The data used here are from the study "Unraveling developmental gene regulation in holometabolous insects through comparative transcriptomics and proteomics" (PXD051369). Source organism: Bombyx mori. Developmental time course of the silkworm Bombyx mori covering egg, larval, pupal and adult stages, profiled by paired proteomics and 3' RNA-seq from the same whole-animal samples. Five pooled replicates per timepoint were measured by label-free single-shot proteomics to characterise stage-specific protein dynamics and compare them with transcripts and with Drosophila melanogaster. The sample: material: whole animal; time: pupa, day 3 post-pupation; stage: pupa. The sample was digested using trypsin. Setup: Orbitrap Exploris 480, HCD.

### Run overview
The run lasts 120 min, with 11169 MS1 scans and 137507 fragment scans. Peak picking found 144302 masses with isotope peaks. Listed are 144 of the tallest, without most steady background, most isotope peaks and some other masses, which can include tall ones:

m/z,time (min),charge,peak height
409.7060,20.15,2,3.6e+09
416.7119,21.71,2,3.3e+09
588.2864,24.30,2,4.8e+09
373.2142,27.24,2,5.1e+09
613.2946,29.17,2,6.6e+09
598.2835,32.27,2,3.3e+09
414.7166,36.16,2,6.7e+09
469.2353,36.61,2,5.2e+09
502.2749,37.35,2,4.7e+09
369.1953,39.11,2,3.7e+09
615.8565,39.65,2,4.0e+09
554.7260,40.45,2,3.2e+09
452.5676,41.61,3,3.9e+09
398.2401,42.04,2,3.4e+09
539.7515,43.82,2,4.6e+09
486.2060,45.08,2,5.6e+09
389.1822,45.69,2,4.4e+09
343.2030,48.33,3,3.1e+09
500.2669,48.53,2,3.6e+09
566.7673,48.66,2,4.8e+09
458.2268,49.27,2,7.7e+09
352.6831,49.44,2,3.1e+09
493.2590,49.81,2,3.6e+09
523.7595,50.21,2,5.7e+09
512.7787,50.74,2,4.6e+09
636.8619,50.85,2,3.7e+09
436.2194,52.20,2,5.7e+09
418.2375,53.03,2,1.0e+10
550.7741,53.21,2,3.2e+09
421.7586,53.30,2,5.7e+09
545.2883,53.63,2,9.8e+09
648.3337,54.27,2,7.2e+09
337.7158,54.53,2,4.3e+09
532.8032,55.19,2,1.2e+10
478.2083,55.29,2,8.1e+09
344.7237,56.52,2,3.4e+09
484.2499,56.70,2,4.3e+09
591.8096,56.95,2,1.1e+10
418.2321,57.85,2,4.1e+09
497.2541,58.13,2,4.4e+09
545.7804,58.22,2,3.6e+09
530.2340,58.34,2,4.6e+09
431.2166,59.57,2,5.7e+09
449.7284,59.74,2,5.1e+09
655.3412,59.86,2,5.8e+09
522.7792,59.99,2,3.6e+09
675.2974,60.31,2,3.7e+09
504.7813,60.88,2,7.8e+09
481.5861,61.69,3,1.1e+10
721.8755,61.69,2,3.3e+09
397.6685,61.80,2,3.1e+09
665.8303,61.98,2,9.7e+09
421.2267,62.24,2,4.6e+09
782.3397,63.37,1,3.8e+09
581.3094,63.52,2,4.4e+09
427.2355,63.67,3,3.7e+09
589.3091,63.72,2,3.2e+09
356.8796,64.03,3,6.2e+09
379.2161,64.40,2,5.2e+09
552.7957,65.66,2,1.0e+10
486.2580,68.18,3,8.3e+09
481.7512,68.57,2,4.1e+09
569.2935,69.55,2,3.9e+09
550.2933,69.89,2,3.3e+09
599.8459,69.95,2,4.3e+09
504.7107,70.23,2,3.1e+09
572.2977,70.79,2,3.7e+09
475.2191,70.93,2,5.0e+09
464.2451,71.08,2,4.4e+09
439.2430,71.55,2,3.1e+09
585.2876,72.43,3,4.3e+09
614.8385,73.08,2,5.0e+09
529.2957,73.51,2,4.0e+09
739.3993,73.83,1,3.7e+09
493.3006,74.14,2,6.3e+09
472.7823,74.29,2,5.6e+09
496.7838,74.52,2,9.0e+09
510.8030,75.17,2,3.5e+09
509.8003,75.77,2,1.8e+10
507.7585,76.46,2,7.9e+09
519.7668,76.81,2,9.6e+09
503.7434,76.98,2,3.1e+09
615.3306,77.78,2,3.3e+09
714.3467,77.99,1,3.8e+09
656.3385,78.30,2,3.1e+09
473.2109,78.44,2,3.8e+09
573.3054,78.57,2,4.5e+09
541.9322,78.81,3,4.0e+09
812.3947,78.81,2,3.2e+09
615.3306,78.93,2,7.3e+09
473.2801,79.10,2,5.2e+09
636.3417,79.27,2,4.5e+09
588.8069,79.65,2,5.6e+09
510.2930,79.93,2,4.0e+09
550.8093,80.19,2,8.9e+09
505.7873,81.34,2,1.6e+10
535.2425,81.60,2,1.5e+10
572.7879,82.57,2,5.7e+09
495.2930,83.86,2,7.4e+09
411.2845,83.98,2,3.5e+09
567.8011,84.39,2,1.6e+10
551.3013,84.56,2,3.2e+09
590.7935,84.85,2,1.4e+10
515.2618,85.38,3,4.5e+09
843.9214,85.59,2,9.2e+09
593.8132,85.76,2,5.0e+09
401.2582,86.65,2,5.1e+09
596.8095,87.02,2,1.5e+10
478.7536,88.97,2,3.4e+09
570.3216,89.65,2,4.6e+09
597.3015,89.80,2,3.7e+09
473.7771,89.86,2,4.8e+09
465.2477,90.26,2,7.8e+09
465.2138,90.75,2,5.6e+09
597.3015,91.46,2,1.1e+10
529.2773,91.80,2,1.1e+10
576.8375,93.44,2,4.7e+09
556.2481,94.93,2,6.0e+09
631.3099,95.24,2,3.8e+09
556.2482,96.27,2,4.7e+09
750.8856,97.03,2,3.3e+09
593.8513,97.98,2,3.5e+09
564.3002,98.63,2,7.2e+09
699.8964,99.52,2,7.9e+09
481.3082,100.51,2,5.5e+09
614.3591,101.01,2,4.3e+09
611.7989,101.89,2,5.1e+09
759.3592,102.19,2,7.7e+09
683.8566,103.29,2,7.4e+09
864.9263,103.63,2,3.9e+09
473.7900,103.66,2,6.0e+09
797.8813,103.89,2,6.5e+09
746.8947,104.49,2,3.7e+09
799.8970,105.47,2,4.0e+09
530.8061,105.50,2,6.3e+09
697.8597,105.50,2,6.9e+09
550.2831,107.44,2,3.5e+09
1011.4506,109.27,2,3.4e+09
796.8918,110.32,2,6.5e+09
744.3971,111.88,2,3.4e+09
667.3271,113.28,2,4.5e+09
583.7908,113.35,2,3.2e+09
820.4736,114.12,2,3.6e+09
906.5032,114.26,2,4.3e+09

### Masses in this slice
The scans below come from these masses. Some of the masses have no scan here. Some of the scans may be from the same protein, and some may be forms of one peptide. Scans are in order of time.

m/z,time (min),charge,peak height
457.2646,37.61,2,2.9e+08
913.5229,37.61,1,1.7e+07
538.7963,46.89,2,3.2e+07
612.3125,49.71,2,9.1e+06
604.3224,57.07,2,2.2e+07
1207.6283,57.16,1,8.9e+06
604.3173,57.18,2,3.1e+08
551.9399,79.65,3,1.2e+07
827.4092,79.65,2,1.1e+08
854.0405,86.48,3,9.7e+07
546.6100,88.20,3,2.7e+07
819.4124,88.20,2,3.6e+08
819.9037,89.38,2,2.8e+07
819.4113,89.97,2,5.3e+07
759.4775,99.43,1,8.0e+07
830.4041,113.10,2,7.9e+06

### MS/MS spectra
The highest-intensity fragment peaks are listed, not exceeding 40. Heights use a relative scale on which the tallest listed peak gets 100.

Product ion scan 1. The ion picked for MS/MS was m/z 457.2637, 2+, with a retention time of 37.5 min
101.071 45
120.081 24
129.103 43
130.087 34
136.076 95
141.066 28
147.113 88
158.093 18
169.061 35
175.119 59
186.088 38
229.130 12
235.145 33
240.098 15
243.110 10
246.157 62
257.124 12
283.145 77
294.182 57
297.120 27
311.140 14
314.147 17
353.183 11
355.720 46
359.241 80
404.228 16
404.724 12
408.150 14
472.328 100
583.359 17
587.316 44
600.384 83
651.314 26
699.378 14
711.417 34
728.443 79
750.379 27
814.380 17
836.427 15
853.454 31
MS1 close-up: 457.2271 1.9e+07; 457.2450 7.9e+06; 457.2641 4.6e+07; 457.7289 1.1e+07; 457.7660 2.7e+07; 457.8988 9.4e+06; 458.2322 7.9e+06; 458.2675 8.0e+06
Ranked matches:
* ANQQLLAR (very strong, 99%)
Peak identities:
101.071 45 Imm-Q
120.081 24 ?
129.103 43 ?
130.087 34 ?
136.076 95 ?
141.066 28 ?
147.113 88 ?
158.093 18 a(2)
169.061 35 b(2)-NH3
175.119 59 y(1)
186.088 38 b(2)
229.130 12 y(2)-NH3
235.145 33 ?
240.098 15 ?
243.110 10 internal-NQ
246.157 62 y(2)
257.124 12 internal-QQ
283.145 77 ?
294.182 57 ?
297.120 27 b(3)-NH3
311.140 14 ?
314.147 17 b(3)
353.183 11 ?
355.720 46 ?
359.241 80 y(3)
404.228 16 ?
404.724 12 ?
408.150 14 ?
472.328 100 y(4)
583.359 17 y(5)-NH3
587.316 44 ?
600.384 83 y(5)
651.314 26 ?
699.378 14 ?
711.417 34 y(6)-NH3
728.443 79 y(6)
750.379 27 ?
814.380 17 ?
836.427 15 ?
853.454 31 ?

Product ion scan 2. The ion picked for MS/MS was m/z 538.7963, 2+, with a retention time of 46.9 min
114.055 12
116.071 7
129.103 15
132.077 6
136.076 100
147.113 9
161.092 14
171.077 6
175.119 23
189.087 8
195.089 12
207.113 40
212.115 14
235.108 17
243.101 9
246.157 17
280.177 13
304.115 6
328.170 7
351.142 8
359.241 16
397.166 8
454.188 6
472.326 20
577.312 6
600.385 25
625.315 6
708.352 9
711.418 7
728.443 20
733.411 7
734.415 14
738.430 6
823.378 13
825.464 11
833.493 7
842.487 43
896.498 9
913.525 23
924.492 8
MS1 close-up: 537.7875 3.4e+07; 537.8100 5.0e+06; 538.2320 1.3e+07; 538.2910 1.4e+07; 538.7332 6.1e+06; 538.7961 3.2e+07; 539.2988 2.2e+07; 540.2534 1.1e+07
Against scan 1, this peptide measures about 163.07 Da heavier. Recurring here: scan 1's y(1), y(2), y(3), y(4), y(5) and y(6).
Ranked matches:
* YANQQLLAR (very strong, 99%)
Peak identities:
114.055 12 ?
116.071 7 ?
129.103 15 ?
132.077 6 ?
136.076 100 Imm-Y
147.113 9 ?
161.092 14 ?
171.077 6 ?
175.119 23 y(1)
189.087 8 ?
195.089 12 ?
207.113 40 a(2)
212.115 14 ?
235.108 17 b(2)
243.101 9 ?
246.157 17 y(2)
280.177 13 ?
304.115 6 ?
328.170 7 ?
351.142 8 ?
359.241 16 y(3)
397.166 8 ?
454.188 6 ?
472.326 20 y(4)
577.312 6 ?
600.385 25 y(5)
625.315 6 ?
708.352 9 ?
711.418 7 y(6)-NH3
728.443 20 y(6)
733.411 7 ?
734.415 14 ?
738.430 6 ?
823.378 13 ?
825.464 11 y(7)-NH3
833.493 7 ?
842.487 43 y(7)
896.498 9 y(8)-NH3
913.525 23 y(8)
924.492 8 ?

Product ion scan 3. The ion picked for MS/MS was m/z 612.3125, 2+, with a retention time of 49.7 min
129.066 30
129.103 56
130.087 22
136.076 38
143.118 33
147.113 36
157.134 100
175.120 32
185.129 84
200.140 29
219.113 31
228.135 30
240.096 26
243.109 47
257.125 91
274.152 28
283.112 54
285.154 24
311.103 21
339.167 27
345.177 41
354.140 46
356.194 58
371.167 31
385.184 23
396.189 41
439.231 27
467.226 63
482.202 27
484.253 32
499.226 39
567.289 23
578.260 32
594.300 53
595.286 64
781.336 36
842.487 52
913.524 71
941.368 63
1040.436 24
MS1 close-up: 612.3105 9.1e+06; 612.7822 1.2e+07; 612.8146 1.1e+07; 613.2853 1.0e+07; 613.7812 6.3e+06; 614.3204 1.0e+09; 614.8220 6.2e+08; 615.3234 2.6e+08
Against scan 2, this peptide measures about 147.03 Da heavier. The peaks in common include scan 2's y(1), y(7) and y(8).
Ranked matches:
* M(ox)YANQQLLAR (weak, 50%)
Peak identities:
129.066 30 ?
129.103 56 ?
130.087 22 ?
136.076 38 Imm-Y
143.118 33 ?
147.113 36 ?
157.134 100 ?
175.120 32 y(1)
185.129 84 ?
200.140 29 ?
219.113 31 ?
228.135 30 ?
240.096 26 ?
243.109 47 ?
257.125 91 ?
274.152 28 ?
283.112 54 a(2)
285.154 24 ?
311.103 21 b(2)
339.167 27 ?
345.177 41 ?
354.140 46 ?
356.194 58 ?
371.167 31 ?
385.184 23 ?
396.189 41 ?
439.231 27 ?
467.226 63 ?
482.202 27 ?
484.253 32 ?
499.226 39 ?
567.289 23 ?
578.260 32 ?
594.300 53 ?
595.286 64 ?
781.336 36 ?
842.487 52 y(7)
913.524 71 y(8)
941.368 63 ?
1040.436 24 ?

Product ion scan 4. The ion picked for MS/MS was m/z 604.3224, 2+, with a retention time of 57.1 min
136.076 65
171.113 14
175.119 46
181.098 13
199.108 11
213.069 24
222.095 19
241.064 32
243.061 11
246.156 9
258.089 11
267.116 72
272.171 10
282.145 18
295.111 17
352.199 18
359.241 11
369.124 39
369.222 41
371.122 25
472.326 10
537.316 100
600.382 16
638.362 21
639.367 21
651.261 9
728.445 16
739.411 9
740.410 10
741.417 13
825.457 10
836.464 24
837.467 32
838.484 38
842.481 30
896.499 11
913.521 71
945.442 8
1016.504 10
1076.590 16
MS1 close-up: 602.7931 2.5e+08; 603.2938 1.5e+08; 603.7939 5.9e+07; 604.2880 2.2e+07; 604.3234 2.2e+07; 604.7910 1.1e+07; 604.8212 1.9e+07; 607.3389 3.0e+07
Relative to scan 2, the neutral mass is about 131.05 Da heavier. The peaks in common include that scan's y(1), y(2), y(3), y(4), y(5), y(6), y(7) and y(8).
Ranked matches:
* MYANQQLLAR (strong, 90%)
Peak identities:
136.076 65 Imm-Y
171.113 14 ?
175.119 46 y(1)
181.098 13 ?
199.108 11 ?
213.069 24 ?
222.095 19 ?
241.064 32 ?
243.061 11 ?
246.156 9 y(2)
258.089 11 ?
267.116 72 a(2)
272.171 10 ?
282.145 18 ?
295.111 17 b(2)
352.199 18 ?
359.241 11 y(3)
369.124 39 ?
369.222 41 ?
371.122 25 ?
472.326 10 y(4)
537.316 100 ?
600.382 16 y(5)
638.362 21 ?
639.367 21 ?
651.261 9 ?
728.445 16 y(6)
739.411 9 ?
740.410 10 ?
741.417 13 ?
825.457 10 y(7)-NH3
836.464 24 ?
837.467 32 ?
838.484 38 ?
842.481 30 y(7)
896.499 11 y(8)-NH3
913.521 71 y(8)
945.442 8 b(8)-NH3
1016.504 10 ?
1076.590 16 y(9)

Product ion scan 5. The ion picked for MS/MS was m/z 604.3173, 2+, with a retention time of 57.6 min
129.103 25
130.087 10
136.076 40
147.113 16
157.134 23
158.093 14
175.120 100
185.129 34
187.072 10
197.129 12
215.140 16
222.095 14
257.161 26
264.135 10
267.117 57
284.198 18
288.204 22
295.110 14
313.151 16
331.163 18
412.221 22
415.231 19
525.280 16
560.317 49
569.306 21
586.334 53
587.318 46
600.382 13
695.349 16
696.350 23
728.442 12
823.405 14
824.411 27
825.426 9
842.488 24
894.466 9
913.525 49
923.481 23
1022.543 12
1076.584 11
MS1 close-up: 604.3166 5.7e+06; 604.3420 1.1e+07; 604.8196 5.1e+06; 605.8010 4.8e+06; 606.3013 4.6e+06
Same precursor as scan 4. The peaks in common include that scan's b(2), y(1), y(5), y(6), y(7), y(8) and y(9).
Ranked matches:
* MYANQQLLAR (very strong, 99%)
Peak identities:
129.103 25 ?
130.087 10 ?
136.076 40 Imm-Y
147.113 16 ?
157.134 23 ?
158.093 14 y(1)-NH3
175.120 100 y(1)
185.129 34 ?
187.072 10 ?
197.129 12 ?
215.140 16 ?
222.095 14 ?
257.161 26 ?
264.135 10 ?
267.117 57 a(2)
284.198 18 ?
288.204 22 ?
295.110 14 b(2)
313.151 16 ?
331.163 18 ?
412.221 22 ?
415.231 19 ?
525.280 16 ?
560.317 49 ?
569.306 21 ?
586.334 53 ?
587.318 46 ?
600.382 13 y(5)
695.349 16 ?
696.350 23 ?
728.442 12 y(6)
823.405 14 ?
824.411 27 ?
825.426 9 ?
842.488 24 y(7)
894.466 9 ?
913.525 49 y(8)
923.481 23 ?
1022.543 12 ?
1076.584 11 y(9)

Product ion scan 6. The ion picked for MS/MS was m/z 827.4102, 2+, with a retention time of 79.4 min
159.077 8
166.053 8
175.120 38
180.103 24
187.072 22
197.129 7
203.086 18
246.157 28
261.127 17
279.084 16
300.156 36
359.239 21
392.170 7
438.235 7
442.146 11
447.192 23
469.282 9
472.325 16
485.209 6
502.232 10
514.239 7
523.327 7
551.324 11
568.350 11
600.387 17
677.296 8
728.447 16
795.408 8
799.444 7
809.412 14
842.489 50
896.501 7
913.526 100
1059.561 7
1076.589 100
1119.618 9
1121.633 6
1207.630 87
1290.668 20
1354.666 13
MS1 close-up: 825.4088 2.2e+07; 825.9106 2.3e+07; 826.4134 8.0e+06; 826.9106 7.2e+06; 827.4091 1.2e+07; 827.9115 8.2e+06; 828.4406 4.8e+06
Relative to scan 4, the neutral mass is about 446.18 Da heavier. Recurring here: that scan's y(2), y(3), y(4), y(5), y(6), y(7), y(8) and y(9).
Ranked matches:
* GEIM(ox)MYANQQLLAR (very strong, 99%)
Peak identities:
159.077 8 a(2)
166.053 8 ?
175.120 38 y(1)
180.103 24 ?
187.072 22 b(2)
197.129 7 ?
203.086 18 ?
246.157 28 y(2)
261.127 17 internal-IM(ox)
279.084 16 internal-M(ox)M
300.156 36 b(3)
359.239 21 y(3)
392.170 7 internal-IM(ox)M
438.235 7 ?
442.146 11 internal-M(ox)MY
447.192 23 b(4)
469.282 9 ?
472.325 16 y(4)
485.209 6 ?
502.232 10 ?
514.239 7 b(5)-CH4SO
523.327 7 ?
551.324 11 ?
568.350 11 ?
600.387 17 y(5)
677.296 8 b(6)-CH4SO
728.447 16 y(6)
795.408 8 precursor-CH4SO++
799.444 7 ?
809.412 14 ?
842.489 50 y(7)
896.501 7 y(8)-NH3
913.526 100 y(8)
1059.561 7 y(9)-NH3
1076.589 100 y(9)
1119.618 9 ?
1121.633 6 ?
1207.630 87 y(10)
1290.668 20 y(11)-CH4SO
1354.666 13 y(11)

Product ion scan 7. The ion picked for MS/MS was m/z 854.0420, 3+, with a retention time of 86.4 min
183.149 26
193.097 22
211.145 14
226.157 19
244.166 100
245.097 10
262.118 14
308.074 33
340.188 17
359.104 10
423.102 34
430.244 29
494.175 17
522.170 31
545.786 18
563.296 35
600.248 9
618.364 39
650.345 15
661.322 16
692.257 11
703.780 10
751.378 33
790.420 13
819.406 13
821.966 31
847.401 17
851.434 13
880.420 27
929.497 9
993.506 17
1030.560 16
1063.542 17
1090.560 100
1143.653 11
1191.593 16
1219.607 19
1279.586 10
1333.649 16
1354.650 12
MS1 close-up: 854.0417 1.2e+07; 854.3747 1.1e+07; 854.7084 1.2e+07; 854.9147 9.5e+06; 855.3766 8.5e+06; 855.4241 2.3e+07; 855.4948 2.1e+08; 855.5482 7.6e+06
Ranked matches:
* M(ox)C(cam)DVKPMMW(diox)NEPLETGYWPK (very weak, 35%)
* M(ox)C(cam)DVKPM(diox)MWNEPLETGYWPK (very weak, 25%)
* M(ox)C(cam)DVKPMM(diox)WNEPLETGYWPK (very weak, 25%)
The doubt is over which residue is modified.
Peak identities, assuming the first:
183.149 26 internal-PL-CO
193.097 22 ?
211.145 14 internal-PL
226.157 19 y(2)-H2O
244.166 100 y(2)
245.097 10 ?
262.118 14 ?
308.074 33 b(2)
340.188 17 internal-EPL
359.104 10 b(3)-CH4SO
423.102 34 b(3)
430.244 29 y(3)
494.175 17 a(4)
522.170 31 b(4)
545.786 18 y(9)++
563.296 35 ?
600.248 9 ?
618.364 39 ?
650.345 15 ?
661.322 16 internal-PLETGY
692.257 11 internal-PMMW(diox)N
703.780 10 ?
751.378 33 y(6)
790.420 13 ?
819.406 13 ?
821.966 31 ?
847.401 17 ?
851.434 13 ?
880.420 27 y(7)
929.497 9 ?
993.506 17 y(8)
1030.560 16 ?
1063.542 17 ?
1090.560 100 y(9)
1143.653 11 ?
1191.593 16 ?
1219.607 19 y(10)
1279.586 10 ?
1333.649 16 y(11)
1354.650 12 ?

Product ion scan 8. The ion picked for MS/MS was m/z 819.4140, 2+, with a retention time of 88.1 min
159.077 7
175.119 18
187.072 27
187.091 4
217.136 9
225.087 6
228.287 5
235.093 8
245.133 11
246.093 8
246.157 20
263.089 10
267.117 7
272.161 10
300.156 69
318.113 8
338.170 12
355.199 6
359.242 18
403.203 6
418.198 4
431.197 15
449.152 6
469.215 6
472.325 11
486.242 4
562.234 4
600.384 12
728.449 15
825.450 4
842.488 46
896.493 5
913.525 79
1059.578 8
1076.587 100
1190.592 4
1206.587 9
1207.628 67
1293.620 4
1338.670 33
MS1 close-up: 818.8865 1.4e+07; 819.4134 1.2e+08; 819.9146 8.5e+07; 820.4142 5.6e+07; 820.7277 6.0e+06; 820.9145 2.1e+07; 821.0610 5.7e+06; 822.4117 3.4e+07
Relative to scan 6, the neutral mass is about 15.99 Da lighter. The peaks in common include scan 6's y(3), y(4), y(5), y(6), y(7), y(8), y(9) and y(10). Moved by the same mass: scan 6's b(4) to 431.197, y(11) to 1338.670.
Ranked matches:
* GEIMMYANQQLLAR (very strong, 99%)
Peak identities:
159.077 7 a(2)
175.119 18 y(1)
187.072 27 b(2)
187.091 4 ?
217.136 9 internal-IM-CO
225.087 6 ?
228.287 5 ?
235.093 8 internal-MM-CO
245.133 11 internal-IM
246.093 8 ?
246.157 20 y(2)
263.089 10 internal-MM
267.117 7 ?
272.161 10 a(3)
300.156 69 b(3)
318.113 8 ?
338.170 12 ?
355.199 6 ?
359.242 18 y(3)
403.203 6 a(4)
418.198 4 ?
431.197 15 b(4)
449.152 6 ?
469.215 6 ?
472.325 11 y(4)
486.242 4 ?
562.234 4 b(5)
600.384 12 y(5)
728.449 15 y(6)
825.450 4 ?
842.488 46 y(7)
896.493 5 y(8)-NH3
913.525 79 y(8)
1059.578 8 ?
1076.587 100 y(9)
1190.592 4 y(10)-NH3
1206.587 9 ?
1207.628 67 y(10)
1293.620 4 ?
1338.670 33 y(11)

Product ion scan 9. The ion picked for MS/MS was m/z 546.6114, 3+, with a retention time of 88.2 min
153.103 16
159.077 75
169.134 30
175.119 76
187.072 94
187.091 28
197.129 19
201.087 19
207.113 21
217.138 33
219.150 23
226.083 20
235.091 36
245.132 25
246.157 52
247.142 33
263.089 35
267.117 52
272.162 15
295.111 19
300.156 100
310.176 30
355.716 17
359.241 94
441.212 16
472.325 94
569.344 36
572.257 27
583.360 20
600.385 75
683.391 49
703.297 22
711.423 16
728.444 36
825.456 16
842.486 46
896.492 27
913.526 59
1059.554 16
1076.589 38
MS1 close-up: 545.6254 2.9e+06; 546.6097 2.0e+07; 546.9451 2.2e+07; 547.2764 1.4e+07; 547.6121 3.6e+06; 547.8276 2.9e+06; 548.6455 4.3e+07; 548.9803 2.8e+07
Same neutral mass as scan 8, in a different charge state and at about the same time. Shared peaks include that scan's y(2), y(3), y(4), y(5), y(6), y(7), y(8) and y(9).
Ranked matches:
* GEIMMYANQQLLAR (very strong, 99%)
Peak identities:
153.103 16 ?
159.077 75 a(2)
169.134 30 ?
175.119 76 y(1)
187.072 94 b(2)
187.091 28 ?
197.129 19 ?
201.087 19 ?
207.113 21 ?
217.138 33 internal-IM-CO
219.150 23 ?
226.083 20 ?
235.091 36 ?
245.132 25 internal-IM
246.157 52 y(2)
247.142 33 ?
263.089 35 internal-MM
267.117 52 internal-MY-CO
272.162 15 a(3)
295.111 19 internal-MY
300.156 100 b(3)
310.176 30 ?
355.716 17 ?
359.241 94 y(3)
441.212 16 ?
472.325 94 y(4)
569.344 36 ?
572.257 27 ?
583.360 20 y(5)-NH3
600.385 75 y(5)
683.391 49 ?
703.297 22 ?
711.423 16 y(6)-NH3
728.444 36 y(6)
825.456 16 y(7)-NH3
842.486 46 y(7)
896.492 27 y(8)-NH3
913.526 59 y(8)
1059.554 16 y(9)-NH3
1076.589 38 y(9)

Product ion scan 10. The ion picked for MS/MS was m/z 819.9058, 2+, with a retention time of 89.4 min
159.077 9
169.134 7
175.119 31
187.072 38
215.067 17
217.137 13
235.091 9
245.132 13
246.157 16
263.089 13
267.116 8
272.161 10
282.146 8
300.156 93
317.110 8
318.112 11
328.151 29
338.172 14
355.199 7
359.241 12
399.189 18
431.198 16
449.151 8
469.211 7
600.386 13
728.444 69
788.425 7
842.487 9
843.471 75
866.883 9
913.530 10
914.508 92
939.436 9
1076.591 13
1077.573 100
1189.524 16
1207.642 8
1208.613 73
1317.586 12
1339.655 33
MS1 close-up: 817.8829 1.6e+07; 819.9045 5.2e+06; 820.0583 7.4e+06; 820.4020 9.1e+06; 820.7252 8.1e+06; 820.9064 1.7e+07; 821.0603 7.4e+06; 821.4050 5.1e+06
Compared with scan 8, the neutral mass is about 0.98 Da heavier. Shared peaks include scan 8's b(2), b(3), b(4), y(1), y(2), y(3), y(5) and y(6). Shifted by that mass: scan 8's y(7) to 843.471, y(8) to 914.508, y(9) to 1077.573, y(10) to 1208.613, y(11) to 1339.655.
Ranked matches:
* GEIMMYAN(deam)QQLLAR (very strong, 99%)
Peak identities:
159.077 9 a(2)
169.134 7 ?
175.119 31 y(1)
187.072 38 b(2)
215.067 17 ?
217.137 13 internal-IM-CO
235.091 9 ?
245.132 13 internal-IM
246.157 16 y(2)
263.089 13 internal-MM
267.116 8 ?
272.161 10 a(3)
282.146 8 b(3)-H2O
300.156 93 b(3)
317.110 8 ?
318.112 11 ?
328.151 29 ?
338.172 14 ?
355.199 7 ?
359.241 12 y(3)
399.189 18 ?
431.198 16 b(4)
449.151 8 ?
469.211 7 ?
600.386 13 y(5)
728.444 69 y(6)
788.425 7 ?
842.487 9 ?
843.471 75 y(7)
866.883 9 ?
913.530 10 ?
914.508 92 y(8)
939.436 9 ?
1076.591 13 ?
1077.573 100 y(9)
1189.524 16 ?
1207.642 8 ?
1208.613 73 y(10)
1317.586 12 ?
1339.655 33 y(11)

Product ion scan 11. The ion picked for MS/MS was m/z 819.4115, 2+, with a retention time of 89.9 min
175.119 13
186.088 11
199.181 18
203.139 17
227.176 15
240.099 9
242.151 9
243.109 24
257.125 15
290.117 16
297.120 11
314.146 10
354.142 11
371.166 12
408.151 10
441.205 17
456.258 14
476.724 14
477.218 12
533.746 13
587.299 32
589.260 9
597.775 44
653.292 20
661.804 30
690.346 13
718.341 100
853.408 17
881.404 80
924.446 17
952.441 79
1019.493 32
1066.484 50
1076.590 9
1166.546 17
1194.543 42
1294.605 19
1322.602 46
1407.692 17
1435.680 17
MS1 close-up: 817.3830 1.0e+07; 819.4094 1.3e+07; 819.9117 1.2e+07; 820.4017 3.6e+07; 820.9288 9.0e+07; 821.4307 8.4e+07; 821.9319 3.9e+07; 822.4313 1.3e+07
Ranked matches:
* GEIMMYANQQLLAR (weak, 60%)
* GAGGAC(cam)ARPVDTRPPR (very weak, 10%)
Different peptides fit this precursor.
Peak identities, assuming the first:
175.119 13 y(1)
186.088 11 ?
199.181 18 ?
203.139 17 ?
227.176 15 ?
240.099 9 ?
242.151 9 ?
243.109 24 ?
257.125 15 ?
290.117 16 ?
297.120 11 ?
314.146 10 ?
354.142 11 ?
371.166 12 ?
408.151 10 ?
441.205 17 ?
456.258 14 ?
476.724 14 ?
477.218 12 ?
533.746 13 ?
587.299 32 ?
589.260 9 ?
597.775 44 ?
653.292 20 ?
661.804 30 ?
690.346 13 ?
718.341 100 ?
853.408 17 ?
881.404 80 ?
924.446 17 ?
952.441 79 ?
1019.493 32 ?
1066.484 50 ?
1076.590 9 y(9)
1166.546 17 ?
1194.543 42 ?
1294.605 19 ?
1322.602 46 ?
1407.692 17 ?
1435.680 17 ?

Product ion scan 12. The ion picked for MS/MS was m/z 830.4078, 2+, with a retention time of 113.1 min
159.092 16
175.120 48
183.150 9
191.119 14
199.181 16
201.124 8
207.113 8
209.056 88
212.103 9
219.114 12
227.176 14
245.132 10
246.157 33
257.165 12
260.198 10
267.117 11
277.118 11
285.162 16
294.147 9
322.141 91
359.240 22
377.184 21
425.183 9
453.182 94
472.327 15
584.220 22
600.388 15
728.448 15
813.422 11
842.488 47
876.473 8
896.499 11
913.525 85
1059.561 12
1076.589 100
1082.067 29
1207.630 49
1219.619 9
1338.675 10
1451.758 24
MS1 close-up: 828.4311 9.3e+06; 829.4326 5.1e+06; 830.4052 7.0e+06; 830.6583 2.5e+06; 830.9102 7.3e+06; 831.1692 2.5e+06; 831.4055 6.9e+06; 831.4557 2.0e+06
Relative to scan 8, the neutral mass is about 21.99 Da heavier. The peaks in common include scan 8's y(4), y(5), y(6), y(7), y(8), y(9), y(10) and y(11). Moved by the same mass: that scan's b(2) to 209.056, b(3) to 322.141, b(4) to 453.182, b(5) to 584.220.
Ranked matches:
* GEIMMYANQQLLAR and a sodium ion in place of a proton (+21.982 Da), position not fixed by the fragments (strong, 90%)
Peak identities:
159.092 16 ?
175.120 48 y(1)
183.150 9 ?
191.119 14 ?
199.181 16 internal-LL-CO
201.124 8 ?
207.113 8 ?
209.056 88 b(2)
212.103 9 ?
219.114 12 ?
227.176 14 internal-LL
245.132 10 internal-IM
246.157 33 y(2)
257.165 12 ?
260.198 10 ?
267.117 11 ?
277.118 11 ?
285.162 16 ?
294.147 9 a(3)
322.141 91 b(3)
359.240 22 y(3)
377.184 21 ?
425.183 9 a(4)
453.182 94 b(4)
472.327 15 y(4)
584.220 22 b(5)
600.388 15 y(5)
728.448 15 y(6)
813.422 11 ?
842.488 47 y(7)
876.473 8 ?
896.499 11 y(8)-NH3
913.525 85 y(8)
1059.561 12 y(9)-NH3
1076.589 100 y(9)
1082.067 29 ?
1207.630 49 y(10)
1219.619 9 ?
1338.675 10 y(11)
1451.758 24 y(12)

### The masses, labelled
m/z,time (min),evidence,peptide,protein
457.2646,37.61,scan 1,ANQQLLAR,SP1
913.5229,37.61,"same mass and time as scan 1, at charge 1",ANQQLLAR,SP1
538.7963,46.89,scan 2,YANQQLLAR,SP1
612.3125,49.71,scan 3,M(ox)YANQQLLAR (uncertain),"SP1, if the peptide is right"
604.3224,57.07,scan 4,MYANQQLLAR,SP1
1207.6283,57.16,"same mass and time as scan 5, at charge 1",MYANQQLLAR,SP1
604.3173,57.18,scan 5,MYANQQLLAR,SP1
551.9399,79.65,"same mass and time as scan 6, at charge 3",GEIM(ox)MYANQQLLAR,SP1
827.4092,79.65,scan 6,GEIM(ox)MYANQQLLAR,SP1
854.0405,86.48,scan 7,M(ox)C(cam)DVKPMMW(diox)NEPLETGYWPK (site uncertain),SP1
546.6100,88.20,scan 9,GEIMMYANQQLLAR,SP1
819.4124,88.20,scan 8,GEIMMYANQQLLAR,SP1
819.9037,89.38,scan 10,GEIMMYAN(deam)QQLLAR,SP1
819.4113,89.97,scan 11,GEIMMYANQQLLAR (uncertain),"SP1, if the peptide is right"
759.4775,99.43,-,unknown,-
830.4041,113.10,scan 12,GEIMMYANQQLLAR with a sodium ion in place of a proton (+21.982 Da); the site is not settled,SP1

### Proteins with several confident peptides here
- Scans 1, 2, 4, 5, 6, 7, 8, 9, 10 and 12: 5 peptides of Sex-specific storage-protein 1 (SP1, P09179). These scans cover residues 265-278 and 288-307 of its 747 residues. Scans 3 and 11 may belong here too.